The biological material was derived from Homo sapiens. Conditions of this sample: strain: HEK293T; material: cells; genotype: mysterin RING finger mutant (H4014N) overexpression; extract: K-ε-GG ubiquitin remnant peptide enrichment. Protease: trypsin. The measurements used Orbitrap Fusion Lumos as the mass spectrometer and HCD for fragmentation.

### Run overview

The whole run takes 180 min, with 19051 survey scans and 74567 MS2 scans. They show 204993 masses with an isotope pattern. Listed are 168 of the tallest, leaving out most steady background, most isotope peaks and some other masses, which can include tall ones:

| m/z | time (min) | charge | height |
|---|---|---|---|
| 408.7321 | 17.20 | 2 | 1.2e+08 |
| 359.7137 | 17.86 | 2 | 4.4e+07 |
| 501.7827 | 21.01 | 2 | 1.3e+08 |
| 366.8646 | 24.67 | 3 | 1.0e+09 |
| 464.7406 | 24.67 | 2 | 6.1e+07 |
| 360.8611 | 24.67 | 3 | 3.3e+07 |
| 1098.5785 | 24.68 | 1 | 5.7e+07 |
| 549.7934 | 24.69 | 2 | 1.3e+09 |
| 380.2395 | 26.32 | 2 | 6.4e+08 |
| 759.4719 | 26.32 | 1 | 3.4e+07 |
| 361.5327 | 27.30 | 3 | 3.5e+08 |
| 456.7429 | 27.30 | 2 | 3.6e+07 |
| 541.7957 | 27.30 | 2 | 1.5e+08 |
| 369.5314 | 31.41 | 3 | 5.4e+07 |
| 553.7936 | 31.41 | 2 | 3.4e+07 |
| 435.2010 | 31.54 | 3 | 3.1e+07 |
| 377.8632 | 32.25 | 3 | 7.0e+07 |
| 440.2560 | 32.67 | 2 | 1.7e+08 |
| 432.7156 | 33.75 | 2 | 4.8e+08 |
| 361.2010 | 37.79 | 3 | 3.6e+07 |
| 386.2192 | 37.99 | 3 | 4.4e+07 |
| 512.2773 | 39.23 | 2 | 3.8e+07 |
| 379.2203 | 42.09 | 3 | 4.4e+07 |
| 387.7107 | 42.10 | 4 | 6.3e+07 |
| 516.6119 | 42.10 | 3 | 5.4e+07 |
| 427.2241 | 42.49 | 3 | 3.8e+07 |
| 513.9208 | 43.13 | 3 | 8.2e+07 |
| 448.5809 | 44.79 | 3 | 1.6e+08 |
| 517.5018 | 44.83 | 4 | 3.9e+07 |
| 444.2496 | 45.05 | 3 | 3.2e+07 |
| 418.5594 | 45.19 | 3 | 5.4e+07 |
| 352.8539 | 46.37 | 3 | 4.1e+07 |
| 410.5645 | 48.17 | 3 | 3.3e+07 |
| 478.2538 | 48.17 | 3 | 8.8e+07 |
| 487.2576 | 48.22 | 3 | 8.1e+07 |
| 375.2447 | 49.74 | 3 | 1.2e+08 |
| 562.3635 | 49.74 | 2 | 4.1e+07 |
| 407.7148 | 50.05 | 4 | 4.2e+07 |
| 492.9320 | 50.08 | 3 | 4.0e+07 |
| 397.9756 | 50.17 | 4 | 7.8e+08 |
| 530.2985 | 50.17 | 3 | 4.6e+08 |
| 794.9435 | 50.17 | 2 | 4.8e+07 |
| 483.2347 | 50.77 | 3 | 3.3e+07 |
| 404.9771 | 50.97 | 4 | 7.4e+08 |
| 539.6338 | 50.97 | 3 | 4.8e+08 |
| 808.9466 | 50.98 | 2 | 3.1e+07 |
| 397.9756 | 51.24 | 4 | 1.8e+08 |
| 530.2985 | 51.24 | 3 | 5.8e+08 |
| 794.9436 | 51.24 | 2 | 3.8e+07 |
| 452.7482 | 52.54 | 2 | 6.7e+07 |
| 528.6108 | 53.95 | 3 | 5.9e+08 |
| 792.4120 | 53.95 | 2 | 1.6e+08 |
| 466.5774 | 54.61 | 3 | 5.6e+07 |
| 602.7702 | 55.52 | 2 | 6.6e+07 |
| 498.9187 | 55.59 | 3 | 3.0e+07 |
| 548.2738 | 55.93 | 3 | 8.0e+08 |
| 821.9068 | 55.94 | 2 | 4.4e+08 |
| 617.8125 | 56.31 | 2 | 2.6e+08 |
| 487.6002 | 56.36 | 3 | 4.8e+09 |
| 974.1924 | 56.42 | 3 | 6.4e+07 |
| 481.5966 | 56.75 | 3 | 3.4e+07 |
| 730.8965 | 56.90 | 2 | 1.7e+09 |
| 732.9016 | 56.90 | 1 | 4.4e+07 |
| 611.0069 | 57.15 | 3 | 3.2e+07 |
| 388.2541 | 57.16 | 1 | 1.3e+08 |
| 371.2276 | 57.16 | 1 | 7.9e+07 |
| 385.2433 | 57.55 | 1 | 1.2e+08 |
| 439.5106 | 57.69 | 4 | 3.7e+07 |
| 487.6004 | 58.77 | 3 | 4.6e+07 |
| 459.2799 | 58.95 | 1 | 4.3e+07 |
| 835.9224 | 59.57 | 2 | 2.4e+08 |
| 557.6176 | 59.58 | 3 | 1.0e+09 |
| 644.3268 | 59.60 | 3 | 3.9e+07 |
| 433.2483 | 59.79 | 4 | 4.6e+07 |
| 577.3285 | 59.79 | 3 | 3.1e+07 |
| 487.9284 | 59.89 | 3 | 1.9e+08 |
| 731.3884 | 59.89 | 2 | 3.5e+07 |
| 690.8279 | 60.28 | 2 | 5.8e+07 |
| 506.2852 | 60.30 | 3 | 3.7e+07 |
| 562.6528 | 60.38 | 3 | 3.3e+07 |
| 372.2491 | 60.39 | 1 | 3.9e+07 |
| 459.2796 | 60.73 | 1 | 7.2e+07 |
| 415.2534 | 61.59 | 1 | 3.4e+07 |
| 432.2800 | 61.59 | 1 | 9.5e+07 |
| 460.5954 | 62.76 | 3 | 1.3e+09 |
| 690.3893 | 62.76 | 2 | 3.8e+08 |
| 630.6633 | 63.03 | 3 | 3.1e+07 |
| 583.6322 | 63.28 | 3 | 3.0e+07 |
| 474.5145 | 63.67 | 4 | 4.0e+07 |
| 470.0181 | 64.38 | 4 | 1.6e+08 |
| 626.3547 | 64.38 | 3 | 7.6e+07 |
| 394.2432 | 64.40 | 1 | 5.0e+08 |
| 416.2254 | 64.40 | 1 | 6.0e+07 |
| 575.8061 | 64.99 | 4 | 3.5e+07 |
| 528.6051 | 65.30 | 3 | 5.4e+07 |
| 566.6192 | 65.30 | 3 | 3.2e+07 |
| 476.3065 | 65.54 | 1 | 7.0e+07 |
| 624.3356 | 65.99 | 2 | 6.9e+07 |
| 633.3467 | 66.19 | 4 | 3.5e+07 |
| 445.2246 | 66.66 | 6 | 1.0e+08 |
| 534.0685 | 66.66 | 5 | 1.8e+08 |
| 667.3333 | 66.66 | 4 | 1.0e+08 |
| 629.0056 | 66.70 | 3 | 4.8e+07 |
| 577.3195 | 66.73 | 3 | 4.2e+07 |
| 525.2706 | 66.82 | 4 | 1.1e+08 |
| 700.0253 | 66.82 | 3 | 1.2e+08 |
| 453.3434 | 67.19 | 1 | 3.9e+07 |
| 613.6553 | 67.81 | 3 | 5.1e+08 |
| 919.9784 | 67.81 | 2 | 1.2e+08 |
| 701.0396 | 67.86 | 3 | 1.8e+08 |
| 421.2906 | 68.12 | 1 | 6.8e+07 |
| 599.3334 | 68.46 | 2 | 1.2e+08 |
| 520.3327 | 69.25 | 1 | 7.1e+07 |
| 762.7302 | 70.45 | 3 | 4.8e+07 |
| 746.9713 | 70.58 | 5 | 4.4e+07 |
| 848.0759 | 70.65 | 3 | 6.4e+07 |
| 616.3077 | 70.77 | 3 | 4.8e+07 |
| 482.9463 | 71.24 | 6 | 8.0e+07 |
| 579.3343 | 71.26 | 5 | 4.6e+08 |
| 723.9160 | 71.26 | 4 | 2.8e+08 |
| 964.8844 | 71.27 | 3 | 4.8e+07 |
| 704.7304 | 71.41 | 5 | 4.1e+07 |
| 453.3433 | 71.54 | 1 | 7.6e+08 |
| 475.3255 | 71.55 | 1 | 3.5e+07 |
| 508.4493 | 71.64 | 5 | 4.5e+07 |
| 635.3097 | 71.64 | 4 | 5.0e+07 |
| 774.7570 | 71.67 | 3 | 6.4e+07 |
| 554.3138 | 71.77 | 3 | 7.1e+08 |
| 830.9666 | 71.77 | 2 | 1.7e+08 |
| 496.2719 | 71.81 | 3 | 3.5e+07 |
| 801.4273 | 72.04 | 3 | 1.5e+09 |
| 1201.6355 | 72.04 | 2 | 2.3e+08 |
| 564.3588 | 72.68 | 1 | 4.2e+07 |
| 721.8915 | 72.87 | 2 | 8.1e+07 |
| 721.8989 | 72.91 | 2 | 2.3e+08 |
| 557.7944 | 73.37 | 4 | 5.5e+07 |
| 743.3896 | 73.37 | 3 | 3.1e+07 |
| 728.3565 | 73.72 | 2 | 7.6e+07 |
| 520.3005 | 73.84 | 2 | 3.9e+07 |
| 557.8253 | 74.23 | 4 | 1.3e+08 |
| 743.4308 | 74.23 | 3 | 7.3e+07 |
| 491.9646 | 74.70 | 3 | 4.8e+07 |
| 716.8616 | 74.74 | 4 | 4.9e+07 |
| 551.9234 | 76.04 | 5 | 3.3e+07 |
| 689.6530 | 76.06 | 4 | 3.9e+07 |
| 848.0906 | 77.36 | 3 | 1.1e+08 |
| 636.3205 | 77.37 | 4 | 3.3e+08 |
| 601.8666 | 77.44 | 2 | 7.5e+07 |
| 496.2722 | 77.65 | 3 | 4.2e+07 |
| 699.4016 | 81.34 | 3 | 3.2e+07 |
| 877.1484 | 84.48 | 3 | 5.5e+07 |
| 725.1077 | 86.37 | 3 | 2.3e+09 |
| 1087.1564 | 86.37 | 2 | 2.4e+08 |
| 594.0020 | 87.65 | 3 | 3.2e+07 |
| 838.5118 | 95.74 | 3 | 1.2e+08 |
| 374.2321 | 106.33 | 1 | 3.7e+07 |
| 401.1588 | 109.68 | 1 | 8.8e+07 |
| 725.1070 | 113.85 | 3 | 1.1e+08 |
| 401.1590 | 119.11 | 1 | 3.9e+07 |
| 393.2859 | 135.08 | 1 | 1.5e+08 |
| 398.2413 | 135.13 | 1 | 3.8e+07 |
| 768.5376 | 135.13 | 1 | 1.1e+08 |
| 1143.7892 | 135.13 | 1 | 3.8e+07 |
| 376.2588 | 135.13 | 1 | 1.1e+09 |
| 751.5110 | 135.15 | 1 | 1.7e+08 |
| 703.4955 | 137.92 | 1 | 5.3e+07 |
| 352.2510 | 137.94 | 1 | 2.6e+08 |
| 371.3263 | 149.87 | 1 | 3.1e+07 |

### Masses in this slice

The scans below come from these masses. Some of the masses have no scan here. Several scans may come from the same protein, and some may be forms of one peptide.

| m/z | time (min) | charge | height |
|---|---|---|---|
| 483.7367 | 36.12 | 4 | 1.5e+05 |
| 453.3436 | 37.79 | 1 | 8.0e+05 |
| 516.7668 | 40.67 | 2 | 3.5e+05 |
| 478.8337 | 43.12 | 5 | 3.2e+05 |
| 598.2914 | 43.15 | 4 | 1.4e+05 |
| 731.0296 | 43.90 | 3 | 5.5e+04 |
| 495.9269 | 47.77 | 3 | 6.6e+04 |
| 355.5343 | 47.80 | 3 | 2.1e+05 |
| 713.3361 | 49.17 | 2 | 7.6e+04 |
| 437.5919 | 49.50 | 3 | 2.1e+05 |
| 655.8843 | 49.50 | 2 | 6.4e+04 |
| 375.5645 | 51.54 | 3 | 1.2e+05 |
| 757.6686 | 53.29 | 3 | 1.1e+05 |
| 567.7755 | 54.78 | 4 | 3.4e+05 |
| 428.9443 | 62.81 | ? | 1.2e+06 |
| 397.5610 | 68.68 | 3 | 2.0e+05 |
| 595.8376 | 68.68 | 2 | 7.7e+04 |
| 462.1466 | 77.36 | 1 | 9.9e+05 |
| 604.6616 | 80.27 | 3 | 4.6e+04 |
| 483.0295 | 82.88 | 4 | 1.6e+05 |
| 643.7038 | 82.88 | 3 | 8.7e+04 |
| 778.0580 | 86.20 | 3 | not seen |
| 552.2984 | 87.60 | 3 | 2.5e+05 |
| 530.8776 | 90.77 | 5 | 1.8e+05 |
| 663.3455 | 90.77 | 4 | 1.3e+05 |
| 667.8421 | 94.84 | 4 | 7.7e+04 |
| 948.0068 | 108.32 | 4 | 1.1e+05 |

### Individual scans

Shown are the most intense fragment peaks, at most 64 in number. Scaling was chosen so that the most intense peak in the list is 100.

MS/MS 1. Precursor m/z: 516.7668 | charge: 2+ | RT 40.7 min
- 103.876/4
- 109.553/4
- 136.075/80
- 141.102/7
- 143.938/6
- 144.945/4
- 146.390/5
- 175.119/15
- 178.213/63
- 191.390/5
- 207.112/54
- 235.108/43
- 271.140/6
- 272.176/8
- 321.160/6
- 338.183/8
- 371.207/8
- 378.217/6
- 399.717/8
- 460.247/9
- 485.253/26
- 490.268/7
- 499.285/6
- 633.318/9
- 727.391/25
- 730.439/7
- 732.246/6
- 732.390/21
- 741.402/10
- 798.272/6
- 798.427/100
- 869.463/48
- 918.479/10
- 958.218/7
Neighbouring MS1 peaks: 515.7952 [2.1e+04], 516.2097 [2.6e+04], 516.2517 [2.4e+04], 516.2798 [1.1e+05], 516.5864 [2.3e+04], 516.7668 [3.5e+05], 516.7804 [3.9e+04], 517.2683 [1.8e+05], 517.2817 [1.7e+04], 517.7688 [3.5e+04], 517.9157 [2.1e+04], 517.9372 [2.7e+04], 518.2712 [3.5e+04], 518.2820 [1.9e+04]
Labelled peaks: 175.119 -> y1+; 338.183 -> y2+; 485.253 -> y3+; 727.391 -> y4+; 798.427 -> y5+; 399.717 -> y5++; 869.463 -> y6+; 235.108 -> b2+; 321.160 -> y2-NH3+; 207.112 -> a2+; 136.075 -> imm Y
Sequence: YAAK[GG]FYR
Confidence: 0.99
Source protein: Interferon-induced protein with tetratricopeptide repeats 5 (IFIT5, Q13325) (or a close relative)

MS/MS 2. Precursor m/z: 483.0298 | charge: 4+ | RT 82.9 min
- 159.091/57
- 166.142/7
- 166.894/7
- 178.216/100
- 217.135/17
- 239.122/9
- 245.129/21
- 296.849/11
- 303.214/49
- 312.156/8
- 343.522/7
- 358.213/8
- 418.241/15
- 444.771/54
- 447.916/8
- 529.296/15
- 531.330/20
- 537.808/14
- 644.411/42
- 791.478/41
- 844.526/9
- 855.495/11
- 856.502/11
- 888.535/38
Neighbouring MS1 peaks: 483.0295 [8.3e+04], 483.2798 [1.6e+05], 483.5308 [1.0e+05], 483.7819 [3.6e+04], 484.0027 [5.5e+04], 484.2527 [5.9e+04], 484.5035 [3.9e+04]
Labelled peaks: 303.214 -> y2+; 418.241 -> y3+; 531.330 -> y4+; 644.411 -> y5+; 791.478 -> y6+; 888.535 -> y7+; 444.771 -> y7++; 296.849 -> y7+++; 537.808 -> y8++; 855.495 -> b7+; 529.296 -> y8-NH3++; 217.135 -> int PF-CO; 245.129 -> int PF; 358.213 -> int PFL; 159.091 -> imm W; 856.502 -> b7+ isotope
Sequence: IGIK[GG]ESLWPFLIDKR
Confidence: 0.99
Source protein: Methionine adenosyltransferase 2 subunit beta (MAT2B, Q9NZL9)

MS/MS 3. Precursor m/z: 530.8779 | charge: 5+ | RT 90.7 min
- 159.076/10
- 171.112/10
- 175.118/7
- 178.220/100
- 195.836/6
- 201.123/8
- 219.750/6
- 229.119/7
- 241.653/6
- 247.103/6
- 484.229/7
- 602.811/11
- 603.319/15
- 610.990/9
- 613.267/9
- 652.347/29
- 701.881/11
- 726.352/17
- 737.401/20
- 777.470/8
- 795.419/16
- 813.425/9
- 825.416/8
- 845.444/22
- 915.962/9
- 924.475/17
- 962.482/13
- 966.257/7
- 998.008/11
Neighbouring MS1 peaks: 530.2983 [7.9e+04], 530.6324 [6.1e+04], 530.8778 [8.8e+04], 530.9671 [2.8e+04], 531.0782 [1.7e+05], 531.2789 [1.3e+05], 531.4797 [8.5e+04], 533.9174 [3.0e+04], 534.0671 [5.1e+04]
Labelled peaks: 175.118 -> y1+; 484.229 -> y4+; 613.267 -> y5+; 726.352 -> y6+; 825.416 -> y7+; 962.482 -> y8+; 602.811 -> y9++; 652.347 -> y10++; 701.881 -> y11++; 737.401 -> y12++; 845.444 -> y14++; 924.475 -> y16++; 998.008 -> y17++; 171.112 -> b2+; 915.962 -> y16-NH3++; 159.076 -> int TG; 201.123 -> int DL-CO; 229.119 -> int DL
Sequence: GITGVDLFGTTDAVVK[GG]HVLEGHDR
Confidence: 0.99
Source protein: Coatomer subunit alpha (COPA, P53621)

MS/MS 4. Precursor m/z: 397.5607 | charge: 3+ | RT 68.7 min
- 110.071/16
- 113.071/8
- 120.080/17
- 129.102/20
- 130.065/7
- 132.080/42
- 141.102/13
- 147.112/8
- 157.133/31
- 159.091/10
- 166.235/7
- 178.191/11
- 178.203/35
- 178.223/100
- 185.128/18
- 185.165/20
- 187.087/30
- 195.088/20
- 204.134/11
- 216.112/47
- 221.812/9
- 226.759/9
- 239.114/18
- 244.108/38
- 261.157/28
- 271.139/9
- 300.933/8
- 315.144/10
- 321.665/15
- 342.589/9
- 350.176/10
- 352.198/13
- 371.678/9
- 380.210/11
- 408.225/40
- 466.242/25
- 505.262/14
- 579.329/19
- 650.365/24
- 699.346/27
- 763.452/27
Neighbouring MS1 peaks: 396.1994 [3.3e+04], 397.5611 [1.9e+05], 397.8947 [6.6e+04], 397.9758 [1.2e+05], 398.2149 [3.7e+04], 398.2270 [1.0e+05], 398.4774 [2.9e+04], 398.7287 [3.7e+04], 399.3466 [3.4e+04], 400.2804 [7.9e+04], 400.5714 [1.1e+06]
Labelled peaks: 147.112 -> y1+; 204.134 -> y2+; 261.157 -> y3+; 408.225 -> y4+; 650.365 -> y5+; 763.452 -> y6+; 244.108 -> b2+; 315.144 -> b3+; 129.102 -> y1-H2O+; 216.112 -> a2+; 120.080 -> imm F; 159.091 -> imm W
Sequence: GWALLK[GG]FGGK
Confidence: 0.99
Source protein: Interferon-induced protein with tetratricopeptide repeats 5 (IFIT5, Q13325)

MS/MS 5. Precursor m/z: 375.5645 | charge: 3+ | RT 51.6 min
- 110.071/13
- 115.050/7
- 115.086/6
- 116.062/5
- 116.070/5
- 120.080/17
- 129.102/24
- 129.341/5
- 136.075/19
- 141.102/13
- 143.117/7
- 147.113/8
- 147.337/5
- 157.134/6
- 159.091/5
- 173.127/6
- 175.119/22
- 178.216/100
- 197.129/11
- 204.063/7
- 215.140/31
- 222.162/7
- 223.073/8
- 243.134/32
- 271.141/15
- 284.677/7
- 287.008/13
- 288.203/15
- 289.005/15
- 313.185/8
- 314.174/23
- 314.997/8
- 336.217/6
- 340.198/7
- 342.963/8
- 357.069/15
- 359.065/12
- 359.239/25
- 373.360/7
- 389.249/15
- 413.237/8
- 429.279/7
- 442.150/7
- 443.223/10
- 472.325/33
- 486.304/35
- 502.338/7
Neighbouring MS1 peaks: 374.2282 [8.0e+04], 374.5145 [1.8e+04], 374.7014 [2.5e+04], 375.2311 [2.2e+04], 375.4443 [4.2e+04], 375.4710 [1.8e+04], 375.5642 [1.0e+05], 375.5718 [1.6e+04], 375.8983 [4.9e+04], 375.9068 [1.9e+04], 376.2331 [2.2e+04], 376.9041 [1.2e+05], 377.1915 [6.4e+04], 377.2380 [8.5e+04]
Labelled peaks: 175.119 -> y1+; 288.203 -> y2+; 359.239 -> y3+; 472.325 -> y4+; 443.223 -> b3+
Sequence: AK[GG]EPILALR
Confidence: 0.75
Source protein: Serine/threonine-protein kinase ATR (ATR, Q13535), if the peptide is right

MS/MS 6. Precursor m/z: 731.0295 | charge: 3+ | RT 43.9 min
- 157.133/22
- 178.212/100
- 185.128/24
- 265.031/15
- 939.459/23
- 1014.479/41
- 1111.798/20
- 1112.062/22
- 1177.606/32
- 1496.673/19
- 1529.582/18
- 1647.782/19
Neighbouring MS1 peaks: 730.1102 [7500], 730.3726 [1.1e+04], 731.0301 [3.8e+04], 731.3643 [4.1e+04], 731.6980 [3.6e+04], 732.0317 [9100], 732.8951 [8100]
Labelled peaks: 1014.479 -> y10+; 939.459 -> y17++; 185.128 -> b2+; 1177.606 -> b10+; 157.133 -> a2+
Sequence: LAELQAK[GG]HGDPGDAAQQEAK
Confidence: 0.60
Source protein: Programmed cell death protein 5 (PDCD5, O14737), if the peptide is right

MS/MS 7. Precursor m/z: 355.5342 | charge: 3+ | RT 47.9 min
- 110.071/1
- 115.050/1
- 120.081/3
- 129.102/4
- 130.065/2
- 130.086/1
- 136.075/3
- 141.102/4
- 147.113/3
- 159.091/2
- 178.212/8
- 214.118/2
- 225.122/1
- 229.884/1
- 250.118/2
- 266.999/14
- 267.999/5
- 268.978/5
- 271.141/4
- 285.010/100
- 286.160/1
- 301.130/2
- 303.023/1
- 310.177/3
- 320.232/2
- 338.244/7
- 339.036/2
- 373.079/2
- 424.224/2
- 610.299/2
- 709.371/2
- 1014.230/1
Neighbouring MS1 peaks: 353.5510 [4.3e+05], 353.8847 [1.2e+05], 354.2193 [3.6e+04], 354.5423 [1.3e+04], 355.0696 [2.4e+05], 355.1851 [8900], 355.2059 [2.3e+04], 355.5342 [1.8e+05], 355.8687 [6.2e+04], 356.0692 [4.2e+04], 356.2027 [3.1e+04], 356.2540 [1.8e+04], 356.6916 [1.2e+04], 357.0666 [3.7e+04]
Labelled peaks: 147.113 -> y1+; 310.177 -> y2+; 424.224 -> y3+; 610.299 -> y4+; 709.371 -> y5+; 129.102 -> y1-H2O+; 130.086 -> y1-NH3+; 136.075 -> imm Y; 159.091 -> imm W
Sequence: IK[GG]VWNYK
Confidence: 0.90
Source protein: Coatomer subunit alpha (COPA, P53621)

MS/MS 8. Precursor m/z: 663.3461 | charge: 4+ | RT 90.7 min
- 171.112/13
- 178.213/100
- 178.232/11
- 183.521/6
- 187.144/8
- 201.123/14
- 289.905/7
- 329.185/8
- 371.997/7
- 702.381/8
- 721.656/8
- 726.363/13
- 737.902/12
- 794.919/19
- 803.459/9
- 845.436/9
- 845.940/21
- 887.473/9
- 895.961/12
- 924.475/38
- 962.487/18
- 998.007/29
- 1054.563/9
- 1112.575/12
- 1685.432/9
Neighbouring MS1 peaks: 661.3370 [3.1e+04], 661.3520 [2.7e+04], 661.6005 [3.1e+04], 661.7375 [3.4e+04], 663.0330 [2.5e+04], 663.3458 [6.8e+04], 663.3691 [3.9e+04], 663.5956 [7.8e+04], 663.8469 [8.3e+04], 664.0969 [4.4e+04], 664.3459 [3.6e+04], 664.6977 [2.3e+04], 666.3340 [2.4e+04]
The same neutral mass as scan 3, at another charge and at about the same time. Recurring here: scan 3's b2+, y6+, y8+, y14++, y16++ and y17++.
Labelled peaks: 726.363 -> y6+; 962.487 -> y8+; 794.919 -> y13++; 845.436 -> y14++; 895.961 -> y15++; 924.475 -> y16++; 998.007 -> y17++; 1054.563 -> y18++; 171.112 -> b2+; 329.185 -> b4+; 1112.575 -> b21++
Sequence: GITGVDLFGTTDAVVK[GG]HVLEGHDR
Confidence: 0.90
Source protein: Coatomer subunit alpha (COPA, P53621)

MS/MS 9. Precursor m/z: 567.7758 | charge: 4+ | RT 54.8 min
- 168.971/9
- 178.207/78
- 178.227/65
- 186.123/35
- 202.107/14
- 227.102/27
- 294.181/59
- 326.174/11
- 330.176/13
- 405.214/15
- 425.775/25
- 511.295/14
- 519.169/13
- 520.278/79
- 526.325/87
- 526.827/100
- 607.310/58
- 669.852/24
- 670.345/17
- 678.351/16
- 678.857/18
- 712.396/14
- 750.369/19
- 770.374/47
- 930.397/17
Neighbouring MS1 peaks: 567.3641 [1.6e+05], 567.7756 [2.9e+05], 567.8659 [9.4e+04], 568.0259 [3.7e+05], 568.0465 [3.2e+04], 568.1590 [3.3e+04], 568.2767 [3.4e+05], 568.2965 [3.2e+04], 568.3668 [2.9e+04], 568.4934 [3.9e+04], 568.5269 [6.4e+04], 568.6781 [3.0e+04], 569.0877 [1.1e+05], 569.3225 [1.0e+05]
Labelled peaks: 294.181 -> y2+; 520.278 -> y4+; 607.310 -> y5+; 770.374 -> y6+; 930.397 -> y7+; 186.123 -> b2+; 511.295 -> b5+; 669.852 -> b12++; 405.214 -> y3-H2O+; 326.174 -> int PVE
Sequence: GKPVEK[GG]C[Carbamidomethyl]PLSGAC[Carbamidomethyl]YSPEFK
Confidence: 0.80
Other contenders: GK[GG]PVEKC[Carbamidomethyl]PLSGAC[Carbamidomethyl]YSPEFK (confidence 0.05)
Same sequence; the site is what is uncertain.
Source protein: Coatomer subunit alpha (COPA, P53621)

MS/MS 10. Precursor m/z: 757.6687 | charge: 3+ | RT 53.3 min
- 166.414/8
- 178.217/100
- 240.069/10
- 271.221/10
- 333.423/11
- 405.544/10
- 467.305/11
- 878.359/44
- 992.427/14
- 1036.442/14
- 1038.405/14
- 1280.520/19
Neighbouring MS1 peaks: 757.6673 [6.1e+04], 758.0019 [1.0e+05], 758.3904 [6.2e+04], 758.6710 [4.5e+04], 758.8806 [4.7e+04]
Labelled peaks: 878.359 -> y7+; 1038.405 -> y8+; 1280.520 -> y10+; 992.427 -> y15++
Sequence: LSSPSNYK[GG]LEC[Carbamidomethyl]PETDC[Carbamidomethyl]EK
Confidence: 0.60
Source protein: Interferon-induced protein with tetratricopeptide repeats 5 (IFIT5, Q13325), if the peptide is right

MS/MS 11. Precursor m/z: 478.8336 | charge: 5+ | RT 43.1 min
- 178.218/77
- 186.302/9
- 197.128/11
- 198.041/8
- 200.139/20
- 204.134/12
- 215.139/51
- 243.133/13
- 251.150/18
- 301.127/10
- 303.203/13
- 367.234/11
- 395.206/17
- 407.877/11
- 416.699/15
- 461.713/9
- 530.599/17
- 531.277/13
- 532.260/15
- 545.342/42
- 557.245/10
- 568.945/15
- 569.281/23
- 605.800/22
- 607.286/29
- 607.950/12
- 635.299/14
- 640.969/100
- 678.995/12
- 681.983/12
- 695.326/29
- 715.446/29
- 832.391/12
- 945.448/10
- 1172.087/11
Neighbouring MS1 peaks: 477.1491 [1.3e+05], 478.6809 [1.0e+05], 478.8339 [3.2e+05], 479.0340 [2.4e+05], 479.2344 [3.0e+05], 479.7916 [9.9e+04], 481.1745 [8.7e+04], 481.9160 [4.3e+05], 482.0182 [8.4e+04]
Labelled peaks: 395.206 -> y3+; 532.260 -> y4+; 695.326 -> y5+; 832.391 -> y6+; 416.699 -> y6++; 605.800 -> y9++; 530.599 -> y11+++; 568.945 -> y12+++; 607.286 -> y13+++; 640.969 -> y14+++; 243.133 -> b2+; 215.139 -> a2+; 251.150 -> int IH; 569.281 -> y12+++ isotope
Sequence: LENITDDHK[GG]HQIHYHYGR
Confidence: 0.99
Source protein: Interferon-induced protein with tetratricopeptide repeats 5 (IFIT5, Q13325)

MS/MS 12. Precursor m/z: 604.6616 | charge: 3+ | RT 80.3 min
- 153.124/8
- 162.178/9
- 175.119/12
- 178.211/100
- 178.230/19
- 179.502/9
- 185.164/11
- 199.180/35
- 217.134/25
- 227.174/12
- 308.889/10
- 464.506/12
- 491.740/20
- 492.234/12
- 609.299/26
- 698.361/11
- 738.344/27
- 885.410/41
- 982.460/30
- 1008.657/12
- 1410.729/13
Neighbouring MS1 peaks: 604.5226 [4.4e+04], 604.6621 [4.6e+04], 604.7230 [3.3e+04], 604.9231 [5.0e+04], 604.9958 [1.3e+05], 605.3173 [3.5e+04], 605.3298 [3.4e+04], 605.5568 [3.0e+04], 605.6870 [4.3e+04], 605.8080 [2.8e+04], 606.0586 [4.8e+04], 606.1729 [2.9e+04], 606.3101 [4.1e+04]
Labelled peaks: 175.119 -> y1+; 609.299 -> y5+; 738.344 -> y6+; 885.410 -> y7+; 982.460 -> y8+; 491.740 -> y8++; 227.174 -> b2+; 199.180 -> a2+
Sequence: LIK[GG]TLFPFEAEAYR
Confidence: 0.90
Source protein: Serine/threonine-protein kinase ATR (ATR, Q13535)

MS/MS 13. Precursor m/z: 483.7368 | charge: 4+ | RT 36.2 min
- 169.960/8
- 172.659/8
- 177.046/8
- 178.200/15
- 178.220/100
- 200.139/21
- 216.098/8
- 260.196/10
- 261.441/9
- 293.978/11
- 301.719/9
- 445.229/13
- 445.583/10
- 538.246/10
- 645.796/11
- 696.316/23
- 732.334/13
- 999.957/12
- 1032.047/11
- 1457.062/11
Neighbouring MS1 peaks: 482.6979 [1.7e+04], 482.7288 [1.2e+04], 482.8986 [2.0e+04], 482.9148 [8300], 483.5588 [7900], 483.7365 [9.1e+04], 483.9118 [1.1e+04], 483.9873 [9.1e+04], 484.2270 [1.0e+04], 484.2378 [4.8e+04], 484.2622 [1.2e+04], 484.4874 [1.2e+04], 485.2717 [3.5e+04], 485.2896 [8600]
Labelled peaks: 260.196 -> y2+; 538.246 -> y9++; 645.796 -> y11++; 696.316 -> y12++; 200.139 -> a2+
Sequence: NLK[GG]ATSQHEC[Carbamidomethyl]SSSQLK
Confidence: 0.90
Source protein: Serine/threonine-protein kinase ATR (ATR, Q13535)

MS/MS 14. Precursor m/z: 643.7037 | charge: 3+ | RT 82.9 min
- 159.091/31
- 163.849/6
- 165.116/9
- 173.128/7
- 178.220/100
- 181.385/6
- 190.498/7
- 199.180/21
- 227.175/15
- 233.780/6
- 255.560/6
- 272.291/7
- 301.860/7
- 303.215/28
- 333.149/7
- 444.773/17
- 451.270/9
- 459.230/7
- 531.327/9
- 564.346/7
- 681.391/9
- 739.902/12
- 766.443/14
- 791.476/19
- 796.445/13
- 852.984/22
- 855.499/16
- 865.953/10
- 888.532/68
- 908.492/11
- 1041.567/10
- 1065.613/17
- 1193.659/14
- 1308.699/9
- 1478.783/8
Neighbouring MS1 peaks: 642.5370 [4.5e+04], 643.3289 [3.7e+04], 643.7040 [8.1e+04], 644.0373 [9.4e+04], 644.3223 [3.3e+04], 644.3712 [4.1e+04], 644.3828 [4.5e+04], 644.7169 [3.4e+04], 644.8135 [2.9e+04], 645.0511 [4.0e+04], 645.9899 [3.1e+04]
The same neutral mass as scan 2, in a different charge state and at about the same time. Recurring here: that scan's b7+, y2+, y4+, y6+, y7+ and y7++.
Labelled peaks: 303.215 -> y2+; 531.327 -> y4+; 791.476 -> y6+; 888.532 -> y7+; 444.773 -> y7++; 908.492 -> y14++; 855.499 -> b7+; 1041.567 -> b8+; 159.091 -> imm W
Sequence: IGIK[GG]ESLWPFLIDKR
Confidence: 0.90
Source protein: Methionine adenosyltransferase 2 subunit beta (MAT2B, Q9NZL9)

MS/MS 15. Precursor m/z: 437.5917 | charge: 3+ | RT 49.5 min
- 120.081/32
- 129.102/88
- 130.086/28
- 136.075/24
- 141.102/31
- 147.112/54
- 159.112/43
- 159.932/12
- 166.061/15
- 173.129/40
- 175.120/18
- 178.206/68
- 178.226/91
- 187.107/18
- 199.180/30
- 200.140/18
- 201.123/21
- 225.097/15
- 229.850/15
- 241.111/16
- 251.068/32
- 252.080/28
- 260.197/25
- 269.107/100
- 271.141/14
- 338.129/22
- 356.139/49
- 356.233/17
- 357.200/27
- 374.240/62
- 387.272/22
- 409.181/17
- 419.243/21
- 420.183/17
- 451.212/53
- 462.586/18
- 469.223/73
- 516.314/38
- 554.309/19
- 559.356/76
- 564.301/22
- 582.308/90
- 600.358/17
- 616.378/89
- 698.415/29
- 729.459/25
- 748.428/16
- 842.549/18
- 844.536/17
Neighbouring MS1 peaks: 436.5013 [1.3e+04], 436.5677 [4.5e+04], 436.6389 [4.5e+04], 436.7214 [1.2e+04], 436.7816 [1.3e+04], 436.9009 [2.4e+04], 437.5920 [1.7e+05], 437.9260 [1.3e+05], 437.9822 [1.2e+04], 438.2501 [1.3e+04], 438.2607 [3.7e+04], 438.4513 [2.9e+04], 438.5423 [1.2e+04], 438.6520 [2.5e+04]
Labelled peaks: 147.112 -> y1+; 260.197 -> y2+; 374.240 -> y3+; 616.378 -> y4+; 729.459 -> y5+; 842.549 -> y6+; 269.107 -> b2+; 356.139 -> b3+; 469.223 -> b4+; 582.308 -> b5+; 129.102 -> y1-H2O+; 130.086 -> y1-NH3+; 338.129 -> b3-H2O+; 451.212 -> b4-H2O+; 564.301 -> b5-H2O+; 241.111 -> a2+; 554.309 -> a5+; 173.129 -> int SL-CO; 201.123 -> int SL; 225.097 -> int HS
Sequence: MHSLLIK[GG]NLK
Confidence: 0.99
Source protein: Coatomer subunit alpha (COPA, P53621)

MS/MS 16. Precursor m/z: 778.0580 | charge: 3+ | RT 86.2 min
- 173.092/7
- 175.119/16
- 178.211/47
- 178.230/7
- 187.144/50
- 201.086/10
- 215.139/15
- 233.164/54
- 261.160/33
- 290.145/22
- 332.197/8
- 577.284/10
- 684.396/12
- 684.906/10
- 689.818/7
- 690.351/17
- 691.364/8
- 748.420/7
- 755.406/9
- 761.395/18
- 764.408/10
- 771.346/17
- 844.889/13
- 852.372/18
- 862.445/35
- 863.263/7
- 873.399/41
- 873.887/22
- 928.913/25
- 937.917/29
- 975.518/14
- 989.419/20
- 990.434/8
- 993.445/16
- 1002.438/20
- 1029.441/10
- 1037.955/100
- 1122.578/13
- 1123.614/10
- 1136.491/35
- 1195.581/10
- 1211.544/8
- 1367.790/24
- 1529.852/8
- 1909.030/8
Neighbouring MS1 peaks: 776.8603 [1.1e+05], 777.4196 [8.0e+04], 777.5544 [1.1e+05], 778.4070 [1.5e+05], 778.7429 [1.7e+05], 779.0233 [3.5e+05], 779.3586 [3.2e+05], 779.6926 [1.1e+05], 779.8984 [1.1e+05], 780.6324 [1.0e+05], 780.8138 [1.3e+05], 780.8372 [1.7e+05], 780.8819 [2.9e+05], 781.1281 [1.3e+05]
Labelled peaks: 175.119 -> y1+; 577.284 -> y4+; 690.351 -> y5+; 761.395 -> y6+; 862.445 -> y7+; 975.518 -> y8+; 1122.578 -> y9+; 993.445 -> b8-NH3+
Sequence: AQK[GG]IDPENAEFLTALC[Carbamidomethyl]ELR
Confidence: 0.90
Source protein: Interferon-induced protein with tetratricopeptide repeats 5 (IFIT5, Q13325)

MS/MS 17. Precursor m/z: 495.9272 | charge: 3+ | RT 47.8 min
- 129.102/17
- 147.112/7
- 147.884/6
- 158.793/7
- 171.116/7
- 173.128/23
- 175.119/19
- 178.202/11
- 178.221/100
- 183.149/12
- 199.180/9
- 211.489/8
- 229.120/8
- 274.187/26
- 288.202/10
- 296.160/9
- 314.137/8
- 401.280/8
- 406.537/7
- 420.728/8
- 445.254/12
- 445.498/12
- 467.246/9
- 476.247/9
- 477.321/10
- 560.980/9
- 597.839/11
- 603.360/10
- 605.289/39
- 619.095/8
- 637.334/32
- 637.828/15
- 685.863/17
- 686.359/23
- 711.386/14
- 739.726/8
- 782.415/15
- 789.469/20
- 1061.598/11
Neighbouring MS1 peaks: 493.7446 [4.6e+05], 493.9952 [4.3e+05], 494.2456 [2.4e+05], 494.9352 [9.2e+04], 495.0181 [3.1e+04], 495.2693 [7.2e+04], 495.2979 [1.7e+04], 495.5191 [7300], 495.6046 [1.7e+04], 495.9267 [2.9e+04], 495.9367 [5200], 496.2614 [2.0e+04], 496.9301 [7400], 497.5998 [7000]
Labelled peaks: 175.119 -> y1+; 274.187 -> y2+; 476.247 -> y4+; 605.289 -> y5+; 782.415 -> b7+; 637.334 -> b5-NH3+
Sequence: K[GG]NLSPGAVESDVR
Confidence: 0.99
Source protein: Coatomer subunit alpha (COPA, P53621)

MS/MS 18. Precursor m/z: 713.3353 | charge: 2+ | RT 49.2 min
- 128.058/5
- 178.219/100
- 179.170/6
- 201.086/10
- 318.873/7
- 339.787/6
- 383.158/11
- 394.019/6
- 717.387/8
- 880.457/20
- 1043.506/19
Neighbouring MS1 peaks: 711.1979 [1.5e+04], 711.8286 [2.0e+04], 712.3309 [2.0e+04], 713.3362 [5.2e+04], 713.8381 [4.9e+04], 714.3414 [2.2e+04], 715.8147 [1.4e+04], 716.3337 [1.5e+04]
Labelled peaks: 717.387 -> y5+; 880.457 -> y6+; 1043.506 -> y7+; 383.158 -> b4+
Sequence: [Gln->pyro-Glu]-QAAEYYEK[GG]AQK
Confidence: 0.85
Other contenders: [Gln->pyro-Glu]-QAAEYYEKAQK[GG] (confidence 0.05)
Same sequence; the site is what is uncertain.
Source protein: Interferon-induced protein with tetratricopeptide repeats 5 (IFIT5, Q13325)

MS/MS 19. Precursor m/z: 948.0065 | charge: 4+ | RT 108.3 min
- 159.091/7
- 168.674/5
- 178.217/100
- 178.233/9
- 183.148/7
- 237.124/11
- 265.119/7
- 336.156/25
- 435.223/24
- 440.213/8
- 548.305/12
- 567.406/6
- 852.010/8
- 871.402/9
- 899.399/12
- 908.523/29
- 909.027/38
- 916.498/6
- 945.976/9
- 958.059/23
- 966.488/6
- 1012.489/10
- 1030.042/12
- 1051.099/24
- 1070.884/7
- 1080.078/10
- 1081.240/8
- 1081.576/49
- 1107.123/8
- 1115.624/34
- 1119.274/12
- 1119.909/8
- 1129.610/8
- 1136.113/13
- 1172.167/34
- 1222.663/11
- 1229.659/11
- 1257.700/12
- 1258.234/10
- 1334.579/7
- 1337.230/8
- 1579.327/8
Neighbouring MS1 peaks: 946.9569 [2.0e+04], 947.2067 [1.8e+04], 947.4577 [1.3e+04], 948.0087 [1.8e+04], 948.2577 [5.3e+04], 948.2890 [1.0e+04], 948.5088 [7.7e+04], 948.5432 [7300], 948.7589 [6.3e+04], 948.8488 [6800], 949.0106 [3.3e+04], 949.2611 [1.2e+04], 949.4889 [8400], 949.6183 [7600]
Labelled peaks: 908.523 -> y15++; 958.059 -> y16++; 1051.099 -> y17++; 1115.624 -> y18++; 1172.167 -> y19++; 1337.230 -> y22++; 1081.240 -> y27+++; 265.119 -> b2+; 336.156 -> b3+; 435.223 -> b4+; 548.305 -> b5+; 237.124 -> a2+; 440.213 -> int PLND; 159.091 -> imm W; 909.027 -> y15++ isotope
Sequence: TYAVIPLNDEC[Carbamidomethyl]GIIEWVNNTAGLRPILTKLYK[GG]
Confidence: 0.55
Other contenders: TYAVIPLNDEC[Carbamidomethyl]GIIEWVNNTAGLRPILTK[GG]LYK (confidence 0.35)
Same sequence; the site is what is uncertain.
Source protein: Serine/threonine-protein kinase ATR (ATR, Q13535)

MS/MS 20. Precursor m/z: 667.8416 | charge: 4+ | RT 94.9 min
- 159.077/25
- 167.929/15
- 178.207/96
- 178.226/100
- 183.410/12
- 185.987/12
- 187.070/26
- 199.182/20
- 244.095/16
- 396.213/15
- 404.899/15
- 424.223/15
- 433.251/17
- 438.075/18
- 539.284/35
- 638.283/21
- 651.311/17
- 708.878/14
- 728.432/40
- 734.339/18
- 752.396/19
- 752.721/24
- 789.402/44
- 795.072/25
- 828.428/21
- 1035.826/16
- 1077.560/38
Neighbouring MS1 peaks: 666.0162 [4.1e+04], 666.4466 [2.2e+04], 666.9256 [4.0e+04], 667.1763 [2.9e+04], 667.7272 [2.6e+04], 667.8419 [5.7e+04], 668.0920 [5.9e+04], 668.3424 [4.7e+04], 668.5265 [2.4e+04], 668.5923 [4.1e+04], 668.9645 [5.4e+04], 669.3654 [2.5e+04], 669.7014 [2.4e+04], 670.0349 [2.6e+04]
Labelled peaks: 728.432 -> y5+; 433.251 -> y6++; 1077.560 -> y8+; 539.284 -> y8++; 752.396 -> y17+++; 795.072 -> y18+++; 187.070 -> b2+; 159.077 -> a2+; 424.223 -> int IYF
Sequence: DAVQDFLHEIYFLPDHPELK[GG]K
Confidence: 0.85
Other contenders: DAVQDFLHEIYFLPDHPELKK[GG] (confidence 0.05)
Same sequence; the site is what is uncertain.
Source protein: Serine/threonine-protein kinase ATR (ATR, Q13535)

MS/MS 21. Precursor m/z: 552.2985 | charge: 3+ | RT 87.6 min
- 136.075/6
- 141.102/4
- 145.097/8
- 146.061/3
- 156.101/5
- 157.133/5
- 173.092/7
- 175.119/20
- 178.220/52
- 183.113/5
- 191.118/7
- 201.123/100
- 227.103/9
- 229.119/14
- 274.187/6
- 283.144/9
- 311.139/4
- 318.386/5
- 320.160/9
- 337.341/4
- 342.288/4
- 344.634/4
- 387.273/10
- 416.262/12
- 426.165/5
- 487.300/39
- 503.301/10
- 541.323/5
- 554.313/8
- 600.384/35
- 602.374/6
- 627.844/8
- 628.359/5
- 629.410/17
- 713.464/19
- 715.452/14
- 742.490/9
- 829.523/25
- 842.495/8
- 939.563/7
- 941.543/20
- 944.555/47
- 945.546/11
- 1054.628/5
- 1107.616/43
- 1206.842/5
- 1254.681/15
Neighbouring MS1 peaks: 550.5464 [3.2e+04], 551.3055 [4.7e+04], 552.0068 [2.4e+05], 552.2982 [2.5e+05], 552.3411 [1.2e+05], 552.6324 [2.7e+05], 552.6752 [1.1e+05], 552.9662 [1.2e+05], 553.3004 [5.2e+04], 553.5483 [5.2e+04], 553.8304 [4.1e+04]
Labelled peaks: 175.119 -> y1+; 274.187 -> y2+; 387.273 -> y3+; 629.410 -> y4+; 742.490 -> y5+; 829.523 -> y6+; 944.555 -> y7+; 1107.616 -> y8+; 554.313 -> y8++; 1254.681 -> y9+; 627.844 -> y9++; 229.119 -> b2+; 201.123 -> a2+; 145.097 -> int TA-CO; 173.092 -> int TA; 283.144 -> int FY-CO; 311.139 -> int FY; 320.160 -> int TAF; 426.165 -> int FYD; 136.075 -> imm Y
Sequence: DITAFYDSLK[GG]LVR
Confidence: 0.99
Source protein: Serine/threonine-protein kinase ATR (ATR, Q13535)

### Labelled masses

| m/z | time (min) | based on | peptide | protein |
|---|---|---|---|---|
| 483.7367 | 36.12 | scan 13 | NLK[GG]ATSQHEC[Carbamidomethyl]SSSQLK | ATR |
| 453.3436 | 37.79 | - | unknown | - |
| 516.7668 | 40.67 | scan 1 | YAAK[GG]FYR | IFIT5 (or a close relative) |
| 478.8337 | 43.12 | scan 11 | LENITDDHK[GG]HQIHYHYGR | IFIT5 |
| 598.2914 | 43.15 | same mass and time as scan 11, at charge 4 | LENITDDHK[GG]HQIHYHYGR | IFIT5 |
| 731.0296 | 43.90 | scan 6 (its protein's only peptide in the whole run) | LAELQAK[GG]HGDPGDAAQQEAK (uncertain) | PDCD5, if the peptide is right (rests on one peptide) |
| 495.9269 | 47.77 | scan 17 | K[GG]NLSPGAVESDVR | COPA |
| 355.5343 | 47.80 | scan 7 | IK[GG]VWNYK | COPA |
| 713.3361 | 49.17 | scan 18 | [Gln->pyro-Glu]-QAAEYYEK[GG]AQK (site uncertain) | IFIT5 |
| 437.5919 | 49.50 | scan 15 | MHSLLIK[GG]NLK | COPA |
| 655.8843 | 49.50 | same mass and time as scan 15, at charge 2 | MHSLLIK[GG]NLK | COPA |
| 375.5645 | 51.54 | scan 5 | AK[GG]EPILALR (uncertain) | ATR, if the peptide is right |
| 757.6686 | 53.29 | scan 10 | LSSPSNYK[GG]LEC[Carbamidomethyl]PETDC[Carbamidomethyl]EK (uncertain) | IFIT5, if the peptide is right |
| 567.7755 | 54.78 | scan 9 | GKPVEK[GG]C[Carbamidomethyl]PLSGAC[Carbamidomethyl]YSPEFK (site uncertain) | COPA |
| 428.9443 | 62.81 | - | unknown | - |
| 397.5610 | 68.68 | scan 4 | GWALLK[GG]FGGK | IFIT5 |
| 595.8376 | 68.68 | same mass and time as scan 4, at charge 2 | GWALLK[GG]FGGK | IFIT5 |
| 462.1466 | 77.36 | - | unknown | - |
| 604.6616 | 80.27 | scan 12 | LIK[GG]TLFPFEAEAYR | ATR |
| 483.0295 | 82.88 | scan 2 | IGIK[GG]ESLWPFLIDKR | MAT2B |
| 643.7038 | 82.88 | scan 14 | IGIK[GG]ESLWPFLIDKR | MAT2B |
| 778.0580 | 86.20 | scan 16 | AQK[GG]IDPENAEFLTALC[Carbamidomethyl]ELR | IFIT5 |
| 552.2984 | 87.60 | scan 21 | DITAFYDSLK[GG]LVR | ATR |
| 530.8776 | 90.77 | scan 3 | GITGVDLFGTTDAVVK[GG]HVLEGHDR | COPA |
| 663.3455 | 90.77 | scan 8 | GITGVDLFGTTDAVVK[GG]HVLEGHDR | COPA |
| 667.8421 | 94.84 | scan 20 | DAVQDFLHEIYFLPDHPELK[GG]K (site uncertain) | ATR |
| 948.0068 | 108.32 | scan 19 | TYAVIPLNDEC[Carbamidomethyl]GIIEWVNNTAGLRPILTKLYK[GG] (site uncertain) | ATR |

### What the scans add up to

- Scans 1, 4, 11, 16 and 18: 5 peptides of Interferon-induced protein with tetratricopeptide repeats 5 (IFIT5, Q13325). These scans cover residues 145-154, 254-260, 367-384 and 453-479 of its 482 residues. 1 of the peptides could also come from a close relative. Scan 10 may belong here too.
- Scans 3, 7, 8, 9, 15 and 17: 5 peptides of Coatomer subunit alpha (COPA, P53621). These scans cover residues 75-81, 170-206, 432-441 and 1179-1197 of its 1224 residues.
- Scans 12, 13, 19, 20 and 21: 5 peptides of Serine/threonine-protein kinase ATR (ATR, Q13535). These scans cover residues 298-311, 744-759, 1243-1263, 1815-1827 and 2364-2395 of its 2644 residues. Scan 5 may belong here too.